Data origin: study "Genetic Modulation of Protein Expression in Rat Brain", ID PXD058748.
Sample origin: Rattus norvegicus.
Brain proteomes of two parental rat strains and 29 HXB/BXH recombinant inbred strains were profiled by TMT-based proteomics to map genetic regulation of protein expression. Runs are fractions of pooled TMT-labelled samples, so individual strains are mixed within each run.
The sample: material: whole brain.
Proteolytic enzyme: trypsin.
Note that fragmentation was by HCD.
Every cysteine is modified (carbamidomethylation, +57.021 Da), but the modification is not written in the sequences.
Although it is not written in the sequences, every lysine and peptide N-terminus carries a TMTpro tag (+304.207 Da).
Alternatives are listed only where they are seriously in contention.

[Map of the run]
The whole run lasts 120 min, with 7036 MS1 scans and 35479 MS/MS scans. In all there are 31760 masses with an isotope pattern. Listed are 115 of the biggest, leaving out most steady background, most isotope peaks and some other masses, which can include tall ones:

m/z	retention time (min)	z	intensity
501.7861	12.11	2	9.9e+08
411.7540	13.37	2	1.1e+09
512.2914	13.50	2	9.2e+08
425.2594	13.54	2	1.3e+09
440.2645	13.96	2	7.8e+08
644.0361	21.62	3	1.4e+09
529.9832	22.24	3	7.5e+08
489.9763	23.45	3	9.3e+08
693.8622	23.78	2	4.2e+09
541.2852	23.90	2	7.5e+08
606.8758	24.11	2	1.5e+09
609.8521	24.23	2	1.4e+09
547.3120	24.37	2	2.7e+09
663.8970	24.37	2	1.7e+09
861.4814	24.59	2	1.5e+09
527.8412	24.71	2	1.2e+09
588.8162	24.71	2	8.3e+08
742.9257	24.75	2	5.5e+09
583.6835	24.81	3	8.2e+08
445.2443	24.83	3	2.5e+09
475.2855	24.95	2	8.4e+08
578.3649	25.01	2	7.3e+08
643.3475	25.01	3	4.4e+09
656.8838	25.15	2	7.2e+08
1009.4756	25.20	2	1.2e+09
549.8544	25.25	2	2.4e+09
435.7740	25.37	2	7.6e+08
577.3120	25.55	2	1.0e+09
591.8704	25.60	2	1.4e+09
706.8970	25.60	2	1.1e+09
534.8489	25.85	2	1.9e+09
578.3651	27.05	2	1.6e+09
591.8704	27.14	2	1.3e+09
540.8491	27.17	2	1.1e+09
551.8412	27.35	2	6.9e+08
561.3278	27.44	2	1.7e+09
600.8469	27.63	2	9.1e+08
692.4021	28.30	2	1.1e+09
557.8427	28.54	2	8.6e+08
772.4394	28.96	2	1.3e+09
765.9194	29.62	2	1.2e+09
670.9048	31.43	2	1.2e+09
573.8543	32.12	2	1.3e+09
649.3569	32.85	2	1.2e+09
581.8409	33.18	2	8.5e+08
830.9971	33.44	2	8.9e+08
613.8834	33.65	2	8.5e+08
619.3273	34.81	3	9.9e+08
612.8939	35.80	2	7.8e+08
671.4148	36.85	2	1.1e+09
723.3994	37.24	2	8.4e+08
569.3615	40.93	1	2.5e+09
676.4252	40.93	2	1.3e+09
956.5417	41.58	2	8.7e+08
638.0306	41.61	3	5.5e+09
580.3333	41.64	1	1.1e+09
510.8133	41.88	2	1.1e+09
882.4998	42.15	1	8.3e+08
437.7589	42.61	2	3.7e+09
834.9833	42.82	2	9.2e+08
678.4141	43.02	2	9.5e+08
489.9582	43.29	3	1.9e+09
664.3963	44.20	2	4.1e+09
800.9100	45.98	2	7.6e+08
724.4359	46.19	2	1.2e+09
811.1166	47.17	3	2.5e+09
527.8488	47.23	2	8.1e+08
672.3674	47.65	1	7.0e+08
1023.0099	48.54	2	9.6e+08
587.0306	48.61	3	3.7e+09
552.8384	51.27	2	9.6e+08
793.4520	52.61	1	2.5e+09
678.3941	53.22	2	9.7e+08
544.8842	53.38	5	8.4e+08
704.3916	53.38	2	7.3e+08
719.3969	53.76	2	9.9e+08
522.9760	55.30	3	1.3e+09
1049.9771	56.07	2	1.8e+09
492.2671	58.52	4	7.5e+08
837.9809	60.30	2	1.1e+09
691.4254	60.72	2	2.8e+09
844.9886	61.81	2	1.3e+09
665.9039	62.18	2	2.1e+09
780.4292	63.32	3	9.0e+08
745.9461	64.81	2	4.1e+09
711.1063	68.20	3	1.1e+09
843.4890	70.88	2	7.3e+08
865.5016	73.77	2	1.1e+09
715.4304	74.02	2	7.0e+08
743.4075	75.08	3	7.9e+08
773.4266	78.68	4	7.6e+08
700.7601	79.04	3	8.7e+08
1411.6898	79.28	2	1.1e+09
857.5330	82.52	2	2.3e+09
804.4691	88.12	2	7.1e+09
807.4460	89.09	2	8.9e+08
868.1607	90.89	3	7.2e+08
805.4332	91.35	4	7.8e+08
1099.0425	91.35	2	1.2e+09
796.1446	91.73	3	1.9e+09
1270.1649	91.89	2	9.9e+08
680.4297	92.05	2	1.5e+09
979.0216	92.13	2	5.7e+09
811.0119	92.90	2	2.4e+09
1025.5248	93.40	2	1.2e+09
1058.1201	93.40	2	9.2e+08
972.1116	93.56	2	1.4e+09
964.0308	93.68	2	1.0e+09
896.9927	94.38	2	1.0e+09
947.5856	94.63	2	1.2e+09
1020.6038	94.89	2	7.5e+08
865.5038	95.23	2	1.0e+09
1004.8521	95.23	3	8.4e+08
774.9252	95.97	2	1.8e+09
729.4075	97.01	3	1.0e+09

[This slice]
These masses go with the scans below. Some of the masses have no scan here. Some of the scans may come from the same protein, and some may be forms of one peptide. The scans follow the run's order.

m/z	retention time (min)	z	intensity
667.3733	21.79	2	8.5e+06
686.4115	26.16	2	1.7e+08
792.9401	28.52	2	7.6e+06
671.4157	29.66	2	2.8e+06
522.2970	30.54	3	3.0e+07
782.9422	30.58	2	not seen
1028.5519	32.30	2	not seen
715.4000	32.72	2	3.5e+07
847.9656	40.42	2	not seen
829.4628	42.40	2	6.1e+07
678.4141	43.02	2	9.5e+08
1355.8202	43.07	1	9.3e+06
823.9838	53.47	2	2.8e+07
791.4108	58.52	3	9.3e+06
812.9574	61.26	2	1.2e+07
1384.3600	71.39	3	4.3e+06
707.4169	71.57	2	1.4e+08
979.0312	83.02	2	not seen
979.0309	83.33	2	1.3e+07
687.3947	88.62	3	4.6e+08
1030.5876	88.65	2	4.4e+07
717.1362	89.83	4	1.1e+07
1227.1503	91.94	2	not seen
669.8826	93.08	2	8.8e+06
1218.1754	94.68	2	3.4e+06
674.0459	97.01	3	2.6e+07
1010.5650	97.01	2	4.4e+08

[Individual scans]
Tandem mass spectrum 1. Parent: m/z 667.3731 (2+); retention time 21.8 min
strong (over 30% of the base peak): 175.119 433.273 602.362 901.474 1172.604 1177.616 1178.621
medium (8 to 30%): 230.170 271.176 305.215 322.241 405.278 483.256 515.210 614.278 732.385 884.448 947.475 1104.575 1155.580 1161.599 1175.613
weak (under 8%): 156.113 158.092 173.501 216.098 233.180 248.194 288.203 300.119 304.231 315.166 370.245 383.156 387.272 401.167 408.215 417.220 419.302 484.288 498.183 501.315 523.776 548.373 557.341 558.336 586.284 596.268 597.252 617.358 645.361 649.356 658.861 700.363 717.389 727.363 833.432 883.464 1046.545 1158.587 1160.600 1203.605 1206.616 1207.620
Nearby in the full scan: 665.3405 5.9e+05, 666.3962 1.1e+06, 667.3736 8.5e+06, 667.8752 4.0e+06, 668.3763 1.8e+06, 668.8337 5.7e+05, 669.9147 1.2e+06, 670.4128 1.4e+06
Match: QPSDTNVIR
Confidence: secure
Source protein: Tetratricopeptide repeat domain 9 (Ttc9, D3ZS76)
Ion assignments:
y1 +R	175.119
y2 +I	288.203
y3 +V	387.272
y4 +N	501.315
y5 +T	602.362
y6 +D	717.389
y8 +PS	901.474
b1 +Q	433.273
b3 +PS	617.358
b4 +D	732.385
b5 +T	833.432
b6 +N	947.475
b7 +V	1046.545
y1-NH3	158.092
y2-NH3	271.176
y3-NH3	370.245
y4-NH3	484.288
y6-NH3	700.363
y8-H2O	883.464
y8-NH3	884.448
a1	405.278
p-NH3(2+)	658.861
int(TN)	216.098
int(PSD)	300.119
int(TNV)	315.166
int(PSDT)	401.167
int(PSDTN)	515.210
int(PSDTNV)	614.278
whole tag	305.215

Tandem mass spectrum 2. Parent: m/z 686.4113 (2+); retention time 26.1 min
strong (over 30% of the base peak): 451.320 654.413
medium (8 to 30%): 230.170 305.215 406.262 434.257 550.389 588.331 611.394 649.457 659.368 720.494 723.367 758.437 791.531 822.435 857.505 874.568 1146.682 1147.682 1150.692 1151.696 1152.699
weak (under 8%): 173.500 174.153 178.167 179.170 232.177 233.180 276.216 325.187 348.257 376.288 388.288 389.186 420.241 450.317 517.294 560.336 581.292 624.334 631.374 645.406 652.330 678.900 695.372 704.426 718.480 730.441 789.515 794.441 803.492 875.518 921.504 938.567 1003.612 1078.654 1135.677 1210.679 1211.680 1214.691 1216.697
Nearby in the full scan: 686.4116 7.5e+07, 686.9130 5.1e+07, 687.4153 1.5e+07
Match: EM(+15.99)AAVVK
Confidence: secure
Source protein: Aspartate aminotransferase, mitochondrial (Got2, P00507)
Ion assignments:
y1 +K	451.320
y2 +V	550.389
y3 +V	649.457
y4 +A	720.494
y5 +A	791.531
y6 +M(+15.99)	938.567
b1 +E	434.257
b2 +M(+15.99)	581.292
b3 +A	652.330
b4 +A	723.367
b5 +V	822.435
b6 +V	921.504
y6-CH4SO	874.568
b2-CH4SO	517.294
b3-CH4SO	588.331
b4-CH4SO	659.368
b5-CH4SO	758.437
b6-CH4SO	857.505
a1	406.262
a3	624.334
a4	695.372
a5	794.441
p-CH4SO(2+)	654.413
int(M(+15.99)AAV)	389.186
whole tag	305.215

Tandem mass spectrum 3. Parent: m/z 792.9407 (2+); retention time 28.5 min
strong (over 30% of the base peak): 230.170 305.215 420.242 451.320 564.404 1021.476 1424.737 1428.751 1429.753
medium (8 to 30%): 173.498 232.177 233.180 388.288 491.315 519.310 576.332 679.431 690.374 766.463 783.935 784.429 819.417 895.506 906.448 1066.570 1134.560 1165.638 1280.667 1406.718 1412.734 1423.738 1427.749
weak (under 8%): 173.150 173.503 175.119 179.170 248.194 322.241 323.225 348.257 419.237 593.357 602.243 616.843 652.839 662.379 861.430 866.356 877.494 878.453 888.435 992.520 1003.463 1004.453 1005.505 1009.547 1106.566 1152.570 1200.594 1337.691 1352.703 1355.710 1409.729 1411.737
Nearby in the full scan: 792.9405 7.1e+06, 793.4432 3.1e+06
Match: DVGNESDIK
Confidence: secure
Source protein: Ribonuclease L (2',5'-oligoisoadenylate synthetase-dependent) (Rnasel, A6ICV9)
Ion assignments:
y1 +K	451.320
y2 +I	564.404
y3 +D	679.431
y4 +S	766.463
y5 +E	895.506
y6 +N	1009.547
y7 +G	1066.570
y8 +V	1165.638
b1 +D	420.242
b2 +V	519.310
b3 +G	576.332
b4 +N	690.374
b5 +E	819.417
b6 +S	906.448
b7 +D	1021.476
b8 +I	1134.560
y5-H2O	877.494
y6-NH3	992.520
b6-H2O	888.435
b7-H2O	1003.463
b7-NH3	1004.453
a2	491.315
a4	662.379
a6	878.453
a8	1106.566
p-H2O(2+)	783.935
p-NH3(2+)	784.429
whole tag	305.215

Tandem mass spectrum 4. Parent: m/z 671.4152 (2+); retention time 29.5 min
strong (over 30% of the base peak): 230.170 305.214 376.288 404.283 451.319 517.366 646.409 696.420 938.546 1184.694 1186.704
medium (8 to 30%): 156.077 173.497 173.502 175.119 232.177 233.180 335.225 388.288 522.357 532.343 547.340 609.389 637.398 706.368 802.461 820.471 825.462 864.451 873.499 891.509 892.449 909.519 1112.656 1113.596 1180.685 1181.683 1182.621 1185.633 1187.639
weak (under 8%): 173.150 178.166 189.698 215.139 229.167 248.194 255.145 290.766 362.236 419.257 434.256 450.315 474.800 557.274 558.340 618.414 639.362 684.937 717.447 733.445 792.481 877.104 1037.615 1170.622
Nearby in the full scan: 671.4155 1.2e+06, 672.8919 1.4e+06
Match: VIESSAK
Confidence: secure
Source protein: DOP1 leucine zipper like protein A (Dop1a, D4A0Y2)
Ion assignments:
y1 +K	451.319
y2 +A	522.357
y3 +S	609.389
y4 +S	696.420
y5 +E	825.462
y6 +I	938.546
b1 +V	404.283
b2 +I	517.366
b3 +E	646.409
b4 +S	733.445
b5 +S	820.471
b6 +A	891.509
b5-H2O	802.461
b6-H2O	873.499
a1	376.288
a3	618.414
a5	792.481
whole tag	305.214

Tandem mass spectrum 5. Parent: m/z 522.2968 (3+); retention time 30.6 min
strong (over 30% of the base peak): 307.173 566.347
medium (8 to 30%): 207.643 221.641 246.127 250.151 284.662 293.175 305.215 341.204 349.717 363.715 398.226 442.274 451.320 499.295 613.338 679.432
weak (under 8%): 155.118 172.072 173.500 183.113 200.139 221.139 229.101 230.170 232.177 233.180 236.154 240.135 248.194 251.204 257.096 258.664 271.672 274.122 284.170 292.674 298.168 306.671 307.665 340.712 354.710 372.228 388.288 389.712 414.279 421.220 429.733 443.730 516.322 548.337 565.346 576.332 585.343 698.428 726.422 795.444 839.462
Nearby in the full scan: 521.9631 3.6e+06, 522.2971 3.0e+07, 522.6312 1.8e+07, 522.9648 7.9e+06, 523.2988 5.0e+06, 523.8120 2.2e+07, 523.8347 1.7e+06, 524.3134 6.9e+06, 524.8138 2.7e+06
Match: HGNLCLDK
Confidence: secure
Source protein: UDP-N-acetylglucosamine--peptide N-acetylglucosaminyltransferase 110 kDa subunit (Ogt, P56558)
Ion assignments:
y1 +K	451.320
y2 +D	566.347
y3 +L	679.432
y4 +C	839.462
b1 +H	442.274
b1(2+)	221.641
b2 +G	499.295
b2(2+)	250.151
b3 +N	613.338
b3(2+)	307.173
b4 +L	726.422
b4(2+)	363.715
b5(2+) +C	443.730
y2-H2O	548.337
b3-H2O(2+)	298.168
b4-H2O(2+)	354.710
a1	414.279
a3	585.343
a4	698.428
int(GN)	172.072
int(LC-CO)	246.127
int(LC)	274.122
whole tag	305.215

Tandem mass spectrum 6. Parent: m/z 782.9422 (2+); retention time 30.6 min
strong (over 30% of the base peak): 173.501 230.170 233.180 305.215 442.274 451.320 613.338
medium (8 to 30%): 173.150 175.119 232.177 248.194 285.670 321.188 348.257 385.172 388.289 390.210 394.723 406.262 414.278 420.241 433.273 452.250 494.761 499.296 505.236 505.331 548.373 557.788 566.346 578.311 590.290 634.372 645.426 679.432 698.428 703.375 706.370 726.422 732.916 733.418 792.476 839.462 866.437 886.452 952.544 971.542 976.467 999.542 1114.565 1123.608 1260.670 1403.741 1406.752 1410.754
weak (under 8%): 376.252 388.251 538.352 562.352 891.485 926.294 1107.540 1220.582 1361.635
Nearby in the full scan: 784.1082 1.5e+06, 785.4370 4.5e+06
The same neutral mass as scan 5, in a different charge state and at about the same time. Recurring here: scan 5's b1, b2, b3, b4, y1, y2, y3 and y4.
Match: HGNLCLDK
Confidence: secure
Source protein: UDP-N-acetylglucosamine--peptide N-acetylglucosaminyltransferase 110 kDa subunit (Ogt, P56558)
Ion assignments:
y1 +K	451.320
y2 +D	566.346
y3 +L	679.432
y4 +C	839.462
y5 +L	952.544
y7 +GN	1123.608
b1 +H	442.274
b2 +G	499.296
b3 +N	613.338
b4 +L	726.422
b5 +C	886.452
b6 +L	999.542
b7 +D	1114.565
b7(2+)	557.788
a1	414.278
a4	698.428
a6	971.542
whole tag	305.215

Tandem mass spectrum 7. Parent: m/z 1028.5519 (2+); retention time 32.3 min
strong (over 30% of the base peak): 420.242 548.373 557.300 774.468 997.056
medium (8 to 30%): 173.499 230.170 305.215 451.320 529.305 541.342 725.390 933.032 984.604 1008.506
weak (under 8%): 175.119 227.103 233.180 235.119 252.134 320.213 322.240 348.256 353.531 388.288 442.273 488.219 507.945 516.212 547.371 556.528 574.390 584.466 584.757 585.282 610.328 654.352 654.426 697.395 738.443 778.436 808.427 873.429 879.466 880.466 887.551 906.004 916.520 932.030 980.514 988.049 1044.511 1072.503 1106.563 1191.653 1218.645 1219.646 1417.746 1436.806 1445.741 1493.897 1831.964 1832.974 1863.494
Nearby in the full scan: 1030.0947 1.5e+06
Match: DHPAM(+15.99)AEPLPEPK
Confidence: secure
Source protein: Ras/Rap GTPase-activating protein SynGAP (Syngap1, Q9QUH6)
Ion assignments:
y1 +K	451.320
y2 +P	548.373
y4 +PE	774.468
y5 +L	887.551
y6 +P	984.604
b1 +D	420.242
b2 +H	557.300
b3 +P	654.352
b4 +A	725.390
b7 +M(+15.99)AE	1072.503
b8(2+) +P	585.282
b5-CH4SO	808.427
b6-CH4SO	879.466
b7-CH4SO	1008.506
b9-CH4SO	1218.645
a2	529.305
a4	697.395
a7	1044.511
int(EP)	227.103
int(HP)	235.119
int(PAM(+15.99)AE)	516.212
whole tag	305.215
b9-CH4SO M+1	1219.646

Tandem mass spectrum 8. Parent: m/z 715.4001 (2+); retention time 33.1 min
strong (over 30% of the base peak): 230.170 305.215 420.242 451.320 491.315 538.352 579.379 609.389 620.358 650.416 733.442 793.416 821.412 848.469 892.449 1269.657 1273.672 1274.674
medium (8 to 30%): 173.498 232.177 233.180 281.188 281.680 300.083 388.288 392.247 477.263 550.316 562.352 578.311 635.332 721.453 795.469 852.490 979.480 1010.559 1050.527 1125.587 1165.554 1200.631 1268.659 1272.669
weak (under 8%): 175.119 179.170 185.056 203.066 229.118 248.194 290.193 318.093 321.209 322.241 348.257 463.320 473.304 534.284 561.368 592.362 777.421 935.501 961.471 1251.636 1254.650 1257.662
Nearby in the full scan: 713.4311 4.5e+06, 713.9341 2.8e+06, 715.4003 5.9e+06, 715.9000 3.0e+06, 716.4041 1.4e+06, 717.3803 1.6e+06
Match: DGTGWASK
Confidence: secure
Source protein: Proline-rich coiled-coil 2C (Prrc2c, A0ABK0LXS5)
Ion assignments:
y1 +K	451.320
y2 +S	538.352
y3 +A	609.389
y4 +W	795.469
y5 +G	852.490
y7 +GT	1010.559
b1 +D	420.242
b2 +G	477.263
b3 +T	578.311
b4 +G	635.332
b5 +W	821.412
b6 +A	892.449
b7 +S	979.480
y3-NH3	592.362
b7-H2O	961.471
a1	392.247
a3	550.316
a5	793.416
whole tag	305.215

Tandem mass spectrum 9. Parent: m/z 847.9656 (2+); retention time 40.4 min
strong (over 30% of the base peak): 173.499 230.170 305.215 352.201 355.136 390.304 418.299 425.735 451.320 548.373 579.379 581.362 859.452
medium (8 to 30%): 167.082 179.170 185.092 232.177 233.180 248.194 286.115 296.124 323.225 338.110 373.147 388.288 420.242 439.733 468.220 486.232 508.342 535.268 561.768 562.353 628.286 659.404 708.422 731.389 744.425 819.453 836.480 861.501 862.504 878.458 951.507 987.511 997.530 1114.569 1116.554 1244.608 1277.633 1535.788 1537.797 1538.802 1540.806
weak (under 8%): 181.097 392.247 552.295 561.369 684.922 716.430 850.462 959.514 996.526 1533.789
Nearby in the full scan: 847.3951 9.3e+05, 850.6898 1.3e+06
Match: LYYDQEQK
Confidence: secure
Source protein: Carbonic anhydrase 4 (Ca4, P48284)
Ion assignments:
y1 +K	451.320
y2 +Q	579.379
y3 +E	708.422
y4 +Q	836.480
y5 +D	951.507
y6 +Y	1114.569
y7 +Y	1277.633
b1 +L	418.299
b2 +Y	581.362
b3 +Y	744.425
b4 +D	859.452
b5 +Q	987.511
b6 +E	1116.554
b7 +Q	1244.608
y2-H2O	561.369
y2-NH3	562.353
y4-NH3	819.453
a1	390.304
a3	716.430
a5	959.514
whole tag	305.215

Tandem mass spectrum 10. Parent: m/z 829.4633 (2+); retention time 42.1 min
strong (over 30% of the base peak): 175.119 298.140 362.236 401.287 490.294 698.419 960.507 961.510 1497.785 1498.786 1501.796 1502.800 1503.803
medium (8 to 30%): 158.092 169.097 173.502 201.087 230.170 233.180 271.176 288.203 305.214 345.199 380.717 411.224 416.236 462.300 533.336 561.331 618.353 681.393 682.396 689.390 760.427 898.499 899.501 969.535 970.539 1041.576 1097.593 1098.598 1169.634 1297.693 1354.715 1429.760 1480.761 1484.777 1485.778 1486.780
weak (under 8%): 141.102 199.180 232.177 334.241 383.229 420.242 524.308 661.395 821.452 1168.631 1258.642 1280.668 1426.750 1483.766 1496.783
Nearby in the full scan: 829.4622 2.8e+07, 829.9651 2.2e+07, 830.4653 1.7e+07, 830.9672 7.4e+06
Match: GQAGAAAEPAELIR
Confidence: secure
Source protein: Tetratricopeptide repeat domain 9 (Ttc9, D3ZS76)
Ion assignments:
y1 +R	175.119
y2 +I	288.203
y3 +L	401.287
y6 +PAE	698.419
y8 +AE	898.499
y9 +A	969.535
y11 +GA	1097.593
y12 +A	1168.631
b1 +G	362.236
b2 +Q	490.294
b3 +A	561.331
b4 +G	618.353
b5 +A	689.390
b6 +A	760.427
b8 +AE	960.507
y1-NH3	158.092
y2-NH3	271.176
y6-NH3	681.393
a1	334.241
a2	462.300
a3	533.336
a5	661.395
int(AEP)	298.140
int(PAEL)	411.224
int(PAELI)	524.308
whole tag	305.214
b8 M+1	961.510

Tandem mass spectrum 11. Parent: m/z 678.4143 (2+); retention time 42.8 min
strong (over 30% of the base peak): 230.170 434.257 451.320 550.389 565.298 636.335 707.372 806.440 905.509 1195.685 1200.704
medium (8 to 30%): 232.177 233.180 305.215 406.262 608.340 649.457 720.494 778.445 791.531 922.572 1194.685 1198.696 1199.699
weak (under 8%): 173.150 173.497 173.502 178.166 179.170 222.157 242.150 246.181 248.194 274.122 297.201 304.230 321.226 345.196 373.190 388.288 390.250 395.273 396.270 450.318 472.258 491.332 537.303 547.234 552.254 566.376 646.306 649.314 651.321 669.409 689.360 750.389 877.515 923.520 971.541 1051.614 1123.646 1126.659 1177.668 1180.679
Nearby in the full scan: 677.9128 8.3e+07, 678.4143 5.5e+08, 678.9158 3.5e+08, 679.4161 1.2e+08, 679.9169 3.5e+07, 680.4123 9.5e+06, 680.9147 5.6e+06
Relative to scan 2, the neutral mass is about 15.99 Da lighter. The peaks in common include scan 2's b1, y1, y2, y3, y4 and y5. Moved by the same mass: that scan's b2 to 565.298, b3 to 636.335, b4 to 707.372, b5 to 806.440, b6 to 905.509.
Match: EMAAVVK
Confidence: secure
Source protein: Aspartate aminotransferase, mitochondrial (Got2, P00507)
Ion assignments:
y1 +K	451.320
y2 +V	550.389
y3 +V	649.457
y4 +A	720.494
y5 +A	791.531
y5(2+)	396.270
y6 +M	922.572
b1 +E	434.257
b2 +M	565.298
b3 +A	636.335
b4 +A	707.372
b5 +V	806.440
b6 +V	905.509
b4-H2O	689.360
a1	406.262
a2	537.303
a3	608.340
a5	778.445
a6	877.515
p-H2O(2+)	669.409
int(AAV)	242.150
int(MAA)	274.122
int(MAAV)	373.190
whole tag	305.215

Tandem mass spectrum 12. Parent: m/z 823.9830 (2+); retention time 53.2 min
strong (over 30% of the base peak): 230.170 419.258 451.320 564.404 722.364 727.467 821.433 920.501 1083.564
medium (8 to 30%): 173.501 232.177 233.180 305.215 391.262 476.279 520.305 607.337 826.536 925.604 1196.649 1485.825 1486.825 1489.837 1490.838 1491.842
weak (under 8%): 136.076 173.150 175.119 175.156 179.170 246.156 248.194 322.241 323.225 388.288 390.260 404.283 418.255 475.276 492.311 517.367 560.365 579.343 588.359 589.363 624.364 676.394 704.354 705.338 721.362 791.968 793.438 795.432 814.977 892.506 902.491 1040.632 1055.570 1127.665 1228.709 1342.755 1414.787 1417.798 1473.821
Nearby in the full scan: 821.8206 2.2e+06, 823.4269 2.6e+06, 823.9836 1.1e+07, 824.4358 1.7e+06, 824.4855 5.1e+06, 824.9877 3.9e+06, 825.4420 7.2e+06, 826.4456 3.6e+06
Match: NTSDVVYLK
Confidence: secure
Source protein: Disks large homolog 2 (Dlg2, Q63622)
Ion assignments:
y1 +K	451.320
y2 +L	564.404
y3 +Y	727.467
y4 +V	826.536
y5 +V	925.604
y6 +D	1040.632
y7 +S	1127.665
y8 +T	1228.709
b1 +N	419.258
b2 +T	520.305
b3 +S	607.337
b4 +D	722.364
b5 +V	821.433
b6 +V	920.501
b7 +Y	1083.564
b8 +L	1196.649
b4-H2O	704.354
b4-NH3	705.338
b6-H2O	902.491
a1	391.262
a2	492.311
a3	579.343
a5	793.438
a6	892.506
a7	1055.570
p-H2O(2+)	814.977
imm(Y)	136.076
whole tag	305.215

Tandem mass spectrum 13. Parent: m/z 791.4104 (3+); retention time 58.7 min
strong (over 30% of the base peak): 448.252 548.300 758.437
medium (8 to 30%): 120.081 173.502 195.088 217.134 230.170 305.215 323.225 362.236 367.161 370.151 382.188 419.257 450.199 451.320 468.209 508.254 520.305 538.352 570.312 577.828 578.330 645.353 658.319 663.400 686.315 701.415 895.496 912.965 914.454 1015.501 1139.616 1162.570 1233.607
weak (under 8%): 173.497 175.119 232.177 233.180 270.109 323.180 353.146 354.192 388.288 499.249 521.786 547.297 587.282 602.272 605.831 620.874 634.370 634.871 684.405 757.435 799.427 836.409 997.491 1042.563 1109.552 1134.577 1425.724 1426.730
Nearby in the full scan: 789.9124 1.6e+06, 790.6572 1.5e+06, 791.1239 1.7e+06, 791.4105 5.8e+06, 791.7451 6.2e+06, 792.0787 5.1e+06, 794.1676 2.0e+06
Match: GGEPPGDTFAPFHGYSK
Confidence: secure
Source protein: Ras/Rap GTPase-activating protein SynGAP (Syngap1, Q9QUH6)
Ion assignments:
y1 +K	451.320
y2 +S	538.352
y3 +Y	701.415
y4 +G	758.437
y5 +H	895.496
y5(2+)	448.252
y6 +F	1042.563
y6(2+)	521.786
y7 +P	1139.616
y7(2+)	570.312
y8(2+) +A	605.831
y14(2+)	912.965
b1 +G	362.236
b2 +G	419.257
b3 +E	548.300
b4 +P	645.353
b6 +PG	799.427
b7 +D	914.454
b8 +T	1015.501
b9 +F	1162.570
b10 +A	1233.607
b14(2+)	836.409
b8-H2O	997.491
a3	520.305
a9	1134.577
int(HG)	195.088
int(PGD)	270.109
int(PPGD)	367.161
int(PFH)	382.188
int(PPGDT)	468.209
int(PFHGY)	602.272
imm(F)	120.081
whole tag	305.215

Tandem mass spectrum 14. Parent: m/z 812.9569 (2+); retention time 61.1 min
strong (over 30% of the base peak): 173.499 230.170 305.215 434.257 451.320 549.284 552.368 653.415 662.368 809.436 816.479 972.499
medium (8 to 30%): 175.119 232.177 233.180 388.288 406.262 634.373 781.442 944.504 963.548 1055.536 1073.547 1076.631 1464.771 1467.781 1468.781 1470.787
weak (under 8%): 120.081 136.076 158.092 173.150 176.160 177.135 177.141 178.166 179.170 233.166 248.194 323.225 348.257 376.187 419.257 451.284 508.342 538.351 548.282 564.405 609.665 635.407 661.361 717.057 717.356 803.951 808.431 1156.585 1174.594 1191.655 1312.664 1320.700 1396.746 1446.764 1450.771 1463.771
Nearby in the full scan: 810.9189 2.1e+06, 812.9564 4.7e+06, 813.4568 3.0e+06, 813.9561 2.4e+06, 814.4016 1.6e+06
Match: EDLFYTTK
Confidence: secure
Source protein: Aldo-keto reductase family 1 member C15 (Akr1c15, D3ZF77)
Ion assignments:
y1 +K	451.320
y2 +T	552.368
y3 +T	653.415
y4 +Y	816.479
y5 +F	963.548
y6 +L	1076.631
y7 +D	1191.655
b1 +E	434.257
b2 +D	549.284
b3 +L	662.368
b4 +F	809.436
b5 +Y	972.499
b6 +T	1073.547
b7 +T	1174.594
y3-H2O	635.407
b6-H2O	1055.536
b7-H2O	1156.585
a1	406.262
a3	634.373
a4	781.442
a5	944.504
p-H2O(2+)	803.951
int(DLF)	376.187
imm(F)	120.081
imm(Y)	136.076
whole tag	305.215

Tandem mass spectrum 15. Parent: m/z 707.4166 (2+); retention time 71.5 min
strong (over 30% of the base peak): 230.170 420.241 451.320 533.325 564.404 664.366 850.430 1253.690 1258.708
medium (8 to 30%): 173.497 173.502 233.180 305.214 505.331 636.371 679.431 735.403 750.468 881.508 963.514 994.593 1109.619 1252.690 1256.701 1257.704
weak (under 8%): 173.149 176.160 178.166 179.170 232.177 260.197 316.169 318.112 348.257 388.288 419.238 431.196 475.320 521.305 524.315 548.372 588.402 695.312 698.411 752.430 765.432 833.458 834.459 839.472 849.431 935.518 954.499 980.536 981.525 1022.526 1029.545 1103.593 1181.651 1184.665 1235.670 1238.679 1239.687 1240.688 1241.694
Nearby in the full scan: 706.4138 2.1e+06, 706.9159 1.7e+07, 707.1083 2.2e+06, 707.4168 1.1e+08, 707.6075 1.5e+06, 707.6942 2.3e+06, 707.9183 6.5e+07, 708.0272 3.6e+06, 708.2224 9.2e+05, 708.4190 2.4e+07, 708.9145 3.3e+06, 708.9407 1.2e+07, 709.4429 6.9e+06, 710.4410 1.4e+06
Match: DLMADLK
Confidence: secure
Source protein: Annexin A6 (Anxa6, P48037)
Ion assignments:
y1 +K	451.320
y2 +L	564.404
y3 +D	679.431
y4 +A	750.468
y5 +M	881.508
y6 +L	994.593
b1 +D	420.241
b2 +L	533.325
b3 +M	664.366
b4 +A	735.403
b5 +D	850.430
b6 +L	963.514
a2	505.331
a3	636.371
a6	935.518
p-H2O(2+)	698.411
int(LMA)	316.169
int(MAD)	318.112
int(LMAD)	431.196
whole tag	305.214

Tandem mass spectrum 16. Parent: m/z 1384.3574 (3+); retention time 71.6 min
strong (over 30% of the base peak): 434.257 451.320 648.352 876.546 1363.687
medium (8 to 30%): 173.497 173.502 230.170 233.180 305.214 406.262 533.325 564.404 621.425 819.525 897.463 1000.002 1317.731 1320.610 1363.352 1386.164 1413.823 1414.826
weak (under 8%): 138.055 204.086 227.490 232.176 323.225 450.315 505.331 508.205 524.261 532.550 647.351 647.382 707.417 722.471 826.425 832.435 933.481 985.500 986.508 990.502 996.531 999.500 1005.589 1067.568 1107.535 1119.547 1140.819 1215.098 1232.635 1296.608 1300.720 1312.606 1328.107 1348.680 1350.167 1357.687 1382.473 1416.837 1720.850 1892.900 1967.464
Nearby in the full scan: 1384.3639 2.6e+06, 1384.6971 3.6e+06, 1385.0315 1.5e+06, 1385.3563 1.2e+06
Match: EVDPSTGELQSLQM(+15.99)PESEGPSSLDPSQEGPTGLK
Confidence: probable
Source protein: Sequestosome-1 (Sqstm1, O08623)
Ion assignments:
y1 +K	451.320
y2 +L	564.404
y3 +G	621.425
y4 +T	722.471
y5 +P	819.525
y6 +G	876.546
y7 +E	1005.589
y10 +PSQ	1317.731
b1 +E	434.257
b2 +V	533.325
b3 +D	648.352
b5 +PS	832.435
b6 +T	933.481
b7 +G	990.502
b8 +E	1119.547
b9 +L	1232.635
a1	406.262
a2	505.331
whole tag	305.214

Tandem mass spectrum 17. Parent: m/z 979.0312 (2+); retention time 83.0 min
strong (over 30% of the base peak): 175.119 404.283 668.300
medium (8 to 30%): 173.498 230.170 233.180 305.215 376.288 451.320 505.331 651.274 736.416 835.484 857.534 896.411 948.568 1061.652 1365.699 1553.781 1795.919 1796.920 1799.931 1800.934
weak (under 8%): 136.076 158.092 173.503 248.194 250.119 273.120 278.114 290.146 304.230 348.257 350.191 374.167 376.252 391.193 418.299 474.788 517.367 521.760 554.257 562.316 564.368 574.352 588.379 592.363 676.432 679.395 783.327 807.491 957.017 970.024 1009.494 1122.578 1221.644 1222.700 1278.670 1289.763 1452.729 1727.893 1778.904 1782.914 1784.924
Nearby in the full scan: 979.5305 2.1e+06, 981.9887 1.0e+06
Match: VTSSGVLLLDNYTDR
Confidence: secure
Source protein: 3',5'-cyclic-AMP phosphodiesterase 4B (Pde4b, P14646)
Ion assignments:
y1 +R	175.119
y2 +D	290.146
y3 +T	391.193
y4 +Y	554.257
y5 +N	668.300
y6 +D	783.327
y7 +L	896.411
y8 +L	1009.494
y9 +L	1122.578
y10 +V	1221.644
y11 +G	1278.670
y12 +S	1365.699
y13 +S	1452.729
y14 +T	1553.781
b1 +V	404.283
b2 +T	505.331
b3 +S	592.363
b4 +S	679.395
b5 +G	736.416
b6 +V	835.484
b7 +L	948.568
b8 +L	1061.652
b10 +LD	1289.763
y1-NH3	158.092
y2-NH3	273.120
y3-NH3	374.167
y5-NH3	651.274
b3-H2O	574.352
a1	376.288
a3	564.368
a6	807.491
p-H2O(2+)	970.024
int(NY-CO)	250.119
int(NY)	278.114
imm(Y)	136.076
whole tag	305.215

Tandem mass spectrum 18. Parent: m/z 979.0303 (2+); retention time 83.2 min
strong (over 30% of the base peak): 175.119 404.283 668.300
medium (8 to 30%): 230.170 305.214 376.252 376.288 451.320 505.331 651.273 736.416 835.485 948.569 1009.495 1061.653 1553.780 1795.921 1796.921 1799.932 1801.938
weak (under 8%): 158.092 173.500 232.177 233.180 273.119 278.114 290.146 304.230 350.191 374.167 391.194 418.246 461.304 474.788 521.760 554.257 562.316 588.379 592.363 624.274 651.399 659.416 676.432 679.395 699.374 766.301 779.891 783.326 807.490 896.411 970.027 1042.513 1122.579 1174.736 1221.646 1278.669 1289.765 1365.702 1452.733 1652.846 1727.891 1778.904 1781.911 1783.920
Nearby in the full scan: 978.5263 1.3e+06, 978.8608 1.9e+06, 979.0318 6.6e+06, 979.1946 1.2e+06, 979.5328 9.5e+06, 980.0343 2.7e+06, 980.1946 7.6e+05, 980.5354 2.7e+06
The same precursor as scan 17 and at about the same time. Shared peaks include that scan's y7, y8, y9, y10, y11, y12, y13 and y14.
Match: VTSSGVLLLDNYTDR
Confidence: secure
Source protein: 3',5'-cyclic-AMP phosphodiesterase 4B (Pde4b, P14646)
Ion assignments:
y1 +R	175.119
y2 +D	290.146
y3 +T	391.194
y4 +Y	554.257
y5 +N	668.300
y6 +D	783.326
y7 +L	896.411
y8 +L	1009.495
y9 +L	1122.579
y10 +V	1221.646
y11 +G	1278.669
y12 +S	1365.702
y13 +S	1452.733
y14 +T	1553.780
b1 +V	404.283
b2 +T	505.331
b3 +S	592.363
b4 +S	679.395
b5 +G	736.416
b6 +V	835.485
b7 +L	948.569
b8 +L	1061.653
b9 +L	1174.736
b10 +D	1289.765
y1-NH3	158.092
y2-NH3	273.119
y3-NH3	374.167
y5-NH3	651.273
y6-NH3	766.301
a1	376.288
a4	651.399
a6	807.490
p-H2O(2+)	970.027
int(NY)	278.114
whole tag	305.214

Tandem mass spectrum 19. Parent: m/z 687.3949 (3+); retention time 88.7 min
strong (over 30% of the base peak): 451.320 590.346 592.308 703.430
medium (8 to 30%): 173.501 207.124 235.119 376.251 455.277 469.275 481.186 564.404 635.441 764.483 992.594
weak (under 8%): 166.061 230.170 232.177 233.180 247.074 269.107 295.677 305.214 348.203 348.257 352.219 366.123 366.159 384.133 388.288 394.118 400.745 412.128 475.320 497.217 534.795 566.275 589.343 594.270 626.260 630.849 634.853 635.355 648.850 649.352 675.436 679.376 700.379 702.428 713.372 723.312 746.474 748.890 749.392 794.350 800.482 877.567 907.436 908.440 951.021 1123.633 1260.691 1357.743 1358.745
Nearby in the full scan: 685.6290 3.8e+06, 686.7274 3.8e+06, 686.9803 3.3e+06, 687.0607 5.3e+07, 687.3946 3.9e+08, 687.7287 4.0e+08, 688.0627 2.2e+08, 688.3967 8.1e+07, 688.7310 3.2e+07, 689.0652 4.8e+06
Match: AVDIPHMDIEALK
Confidence: secure
Source protein: Large ribosomal subunit protein uL1 (Rpl10a, P62907)
Ion assignments:
y1 +K	451.320
y2 +L	564.404
y3 +A	635.441
y4 +E	764.483
y5 +I	877.567
y6 +D	992.594
y7 +M	1123.633
y8 +H	1260.691
y8(2+)	630.849
y9 +P	1357.743
y9(2+)	679.376
b1 +A	376.251
b2 +V	475.320
b3 +D	590.346
b4 +I	703.430
b5 +P	800.482
b6(2+) +H	469.275
b7(2+) +M	534.795
b8(2+) +D	592.308
b9(2+) +I	648.850
b10(2+) +E	713.372
b11(2+) +A	748.890
y4-H2O	746.474
a1	348.257
a4	675.436
int(PH-CO)	207.124
int(PH)	235.119
int(MD)	247.074
int(HM)	269.107
int(IPH)	348.203
int(PHM)	366.159
int(HMD)	384.133
int(PHMD)	481.186
int(HMDI)	497.217
int(PHMDI)	594.270
int(PHMDIE)	723.312
whole tag	305.214
b9(2+) M+1	649.352
b11(2+) M+1	749.392
y9 M+1	1358.745

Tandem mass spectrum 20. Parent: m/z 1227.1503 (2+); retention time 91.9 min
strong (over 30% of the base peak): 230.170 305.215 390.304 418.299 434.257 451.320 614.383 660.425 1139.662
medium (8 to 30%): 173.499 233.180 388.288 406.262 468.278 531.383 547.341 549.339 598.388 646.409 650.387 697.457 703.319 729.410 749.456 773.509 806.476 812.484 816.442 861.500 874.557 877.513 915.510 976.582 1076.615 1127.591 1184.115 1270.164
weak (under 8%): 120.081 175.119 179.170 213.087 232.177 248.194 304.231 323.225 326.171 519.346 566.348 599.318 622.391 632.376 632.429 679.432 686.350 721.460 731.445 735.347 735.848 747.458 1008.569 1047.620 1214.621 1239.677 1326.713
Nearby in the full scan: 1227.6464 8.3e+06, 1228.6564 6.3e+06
Match: LLELTSDYSPDVSDYK
Confidence: secure
Source protein: Coilin (Coil, A0ABK0LLE4)
Ion assignments:
y1 +K	451.320
y2 +Y	614.383
y3 +D	729.410
y4 +S	816.442
y5 +V	915.510
y7 +PD	1127.591
y8 +S	1214.621
b1 +L	418.299
b2 +L	531.383
b3 +E	660.425
b4 +L	773.509
b5 +T	874.557
b7 +SD	1076.615
b8 +Y	1239.677
b9 +S	1326.713
a1	390.304
a3	632.429
whole tag	305.215

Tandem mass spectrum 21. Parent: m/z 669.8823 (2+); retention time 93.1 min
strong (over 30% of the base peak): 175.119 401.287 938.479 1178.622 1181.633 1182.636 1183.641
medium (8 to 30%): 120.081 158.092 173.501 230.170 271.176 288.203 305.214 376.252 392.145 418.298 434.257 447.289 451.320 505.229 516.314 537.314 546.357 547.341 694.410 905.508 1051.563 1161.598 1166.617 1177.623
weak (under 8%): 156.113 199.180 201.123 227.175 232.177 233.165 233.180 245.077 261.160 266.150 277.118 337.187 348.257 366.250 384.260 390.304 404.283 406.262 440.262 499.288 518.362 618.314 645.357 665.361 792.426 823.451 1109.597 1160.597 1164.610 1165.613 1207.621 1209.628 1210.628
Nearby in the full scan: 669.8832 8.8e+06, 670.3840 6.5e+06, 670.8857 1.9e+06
Match: ELFEDLLR
Confidence: secure
Source protein: Spartin (Spart, E9PT90)
Ion assignments:
y1 +R	175.119
y2 +L	288.203
y3 +L	401.287
y4 +D	516.314
y5 +E	645.357
y6 +F	792.426
y7 +L	905.508
b1 +E	434.257
b2 +L	547.341
b3 +F	694.410
b4 +E	823.451
b5 +D	938.479
b6 +L	1051.563
y1-NH3	158.092
y2-NH3	271.176
y3-NH3	384.260
y4-NH3	499.288
a1	406.262
int(LL-CO)	199.180
int(LL)	227.175
int(LF-CO)	233.165
int(ED)	245.077
int(LF)	261.160
int(FE)	277.118
int(FED)	392.145
int(LFED)	505.229
imm(F)	120.081
whole tag	305.214

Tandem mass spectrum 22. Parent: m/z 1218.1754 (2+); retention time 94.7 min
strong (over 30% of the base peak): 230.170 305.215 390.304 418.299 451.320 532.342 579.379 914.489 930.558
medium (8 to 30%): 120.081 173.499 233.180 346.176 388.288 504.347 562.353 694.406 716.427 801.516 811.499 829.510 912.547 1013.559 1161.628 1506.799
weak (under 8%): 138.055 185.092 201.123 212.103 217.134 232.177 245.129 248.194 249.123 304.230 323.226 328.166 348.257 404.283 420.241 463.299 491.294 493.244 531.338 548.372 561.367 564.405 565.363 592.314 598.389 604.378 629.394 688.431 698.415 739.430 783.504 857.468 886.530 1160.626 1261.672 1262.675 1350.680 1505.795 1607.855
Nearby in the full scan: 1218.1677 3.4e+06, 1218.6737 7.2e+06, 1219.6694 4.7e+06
Match: LNPSLTPFTFVGYDQK
Confidence: secure
Source protein: Carbonic anhydrase 4 (Ca4, P48284)
Ion assignments:
y1 +K	451.320
y2 +Q	579.379
y3 +D	694.406
y4 +Y	857.468
y5 +G	914.489
y6 +V	1013.559
y7 +F	1160.626
y8 +T	1261.672
y10 +PF	1505.795
b1 +L	418.299
b2 +N	532.342
b3 +P	629.394
b4 +S	716.427
b5 +L	829.510
b6 +T	930.558
y2-H2O	561.367
y2-NH3	562.353
b4-H2O	698.415
b5-H2O	811.499
b6-H2O	912.547
a1	390.304
a2	504.347
a4	688.431
a5	801.516
int(PS)	185.092
int(SL)	201.123
int(NP)	212.103
int(PF-CO)	217.134
int(PF)	245.129
int(FT)	249.123
int(TPF-H2O)	328.166
int(TPF)	346.176
int(PFTF)	493.244
int(PFTFV)	592.314
imm(F)	120.081
whole tag	305.215
y8 M+1	1262.675

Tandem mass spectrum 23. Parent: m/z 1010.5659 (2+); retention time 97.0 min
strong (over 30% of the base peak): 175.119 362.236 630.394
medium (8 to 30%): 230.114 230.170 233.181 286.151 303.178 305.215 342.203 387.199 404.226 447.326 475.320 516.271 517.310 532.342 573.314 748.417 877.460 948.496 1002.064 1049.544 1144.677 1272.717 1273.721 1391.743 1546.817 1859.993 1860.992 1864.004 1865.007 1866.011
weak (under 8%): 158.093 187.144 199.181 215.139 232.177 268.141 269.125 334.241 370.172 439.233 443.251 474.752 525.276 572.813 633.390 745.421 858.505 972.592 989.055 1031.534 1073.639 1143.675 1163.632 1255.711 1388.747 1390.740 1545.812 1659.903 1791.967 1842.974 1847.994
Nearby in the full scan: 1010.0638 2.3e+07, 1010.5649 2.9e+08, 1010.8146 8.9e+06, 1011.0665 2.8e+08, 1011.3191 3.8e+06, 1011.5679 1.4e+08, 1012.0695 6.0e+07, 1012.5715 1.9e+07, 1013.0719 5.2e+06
Match: GIGTDEATIIDIITQR
Confidence: secure
Source protein: Annexin A6 (Anxa6, P48037)
Ion assignments:
y1 +R	175.119
y2 +Q	303.178
y3 +T	404.226
y4 +I	517.310
y5 +I	630.394
y6 +D	745.421
y7 +I	858.505
y10 +ATI	1143.675
y11 +E	1272.717
y14 +GTD	1545.812
b1 +G	362.236
b2 +I	475.320
b3 +G	532.342
b4 +T	633.390
b5 +D	748.417
b6 +E	877.460
b7 +A	948.496
b8 +T	1049.544
b11 +IID	1390.740
y1-NH3	158.093
y2-NH3	286.151
y3-NH3	387.199
b8-H2O	1031.534
a1	334.241
a2	447.326
int(TI-CO)	187.144
int(TI)	215.139
int(TQ)	230.114
int(IID)	342.203
int(TIID)	443.251
whole tag	305.215
y10 M+1	1144.677

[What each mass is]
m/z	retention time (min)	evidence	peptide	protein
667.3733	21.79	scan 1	QPSDTNVIR	Ttc9
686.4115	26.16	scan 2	EM(+15.99)AAVVK	Got2
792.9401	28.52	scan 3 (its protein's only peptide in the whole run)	DVGNESDIK	Rnasel (rests on one peptide)
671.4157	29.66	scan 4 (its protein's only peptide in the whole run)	VIESSAK	Dop1a (rests on one peptide)
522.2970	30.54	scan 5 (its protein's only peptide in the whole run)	HGNLCLDK	Ogt (rests on one peptide)
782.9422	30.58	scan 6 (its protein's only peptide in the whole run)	HGNLCLDK	Ogt (rests on one peptide)
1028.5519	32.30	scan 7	DHPAM(+15.99)AEPLPEPK	Syngap1
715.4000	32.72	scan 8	DGTGWASK	Prrc2c
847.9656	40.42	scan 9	LYYDQEQK	Ca4
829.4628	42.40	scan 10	GQAGAAAEPAELIR	Ttc9
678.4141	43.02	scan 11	EMAAVVK	Got2
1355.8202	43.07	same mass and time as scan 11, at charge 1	EMAAVVK	Got2
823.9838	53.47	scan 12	NTSDVVYLK	Dlg2
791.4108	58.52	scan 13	GGEPPGDTFAPFHGYSK	Syngap1
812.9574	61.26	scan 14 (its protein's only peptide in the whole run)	EDLFYTTK	Akr1c15 (rests on one peptide)
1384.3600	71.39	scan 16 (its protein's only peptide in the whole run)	EVDPSTGELQSLQM(+15.99)PESEGPSSLDPSQEGPTGLK	Sqstm1 (rests on one peptide)
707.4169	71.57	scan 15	DLMADLK	Anxa6
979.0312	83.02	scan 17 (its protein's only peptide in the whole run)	VTSSGVLLLDNYTDR	Pde4b (rests on one peptide)
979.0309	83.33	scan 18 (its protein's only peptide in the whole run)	VTSSGVLLLDNYTDR	Pde4b (rests on one peptide)
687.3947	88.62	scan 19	AVDIPHMDIEALK	Rpl10a
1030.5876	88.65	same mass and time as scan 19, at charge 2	AVDIPHMDIEALK	Rpl10a
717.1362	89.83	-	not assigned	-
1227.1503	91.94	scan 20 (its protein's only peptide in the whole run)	LLELTSDYSPDVSDYK	Coil (rests on one peptide)
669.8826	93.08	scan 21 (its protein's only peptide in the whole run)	ELFEDLLR	Spart (rests on one peptide)
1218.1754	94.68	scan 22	LNPSLTPFTFVGYDQK	Ca4
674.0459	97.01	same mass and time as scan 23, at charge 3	GIGTDEATIIDIITQR	Anxa6
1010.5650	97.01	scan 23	GIGTDEATIIDIITQR	Anxa6

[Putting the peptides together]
- Scans 1 and 10: 2 peptides of Tetratricopeptide repeat domain 9 (Ttc9, D3ZS76). These scans cover residues 41-54 and 253-261 of its 281 residues.
- Scans 7 and 13: 2 peptides of Ras/Rap GTPase-activating protein SynGAP (Syngap1, Q9QUH6). These scans cover residues 968-984 and 1276-1288 of its 1308 residues.
- Scans 9 and 22: 2 peptides of Carbonic anhydrase 4 (Ca4, P48284). These scans cover residues 62-77 and 253-260 of its 309 residues.
- Scans 15 and 23: 2 peptides of Annexin A6 (Anxa6, P48037). These scans cover residues 378-393 and 412-418 of its 673 residues.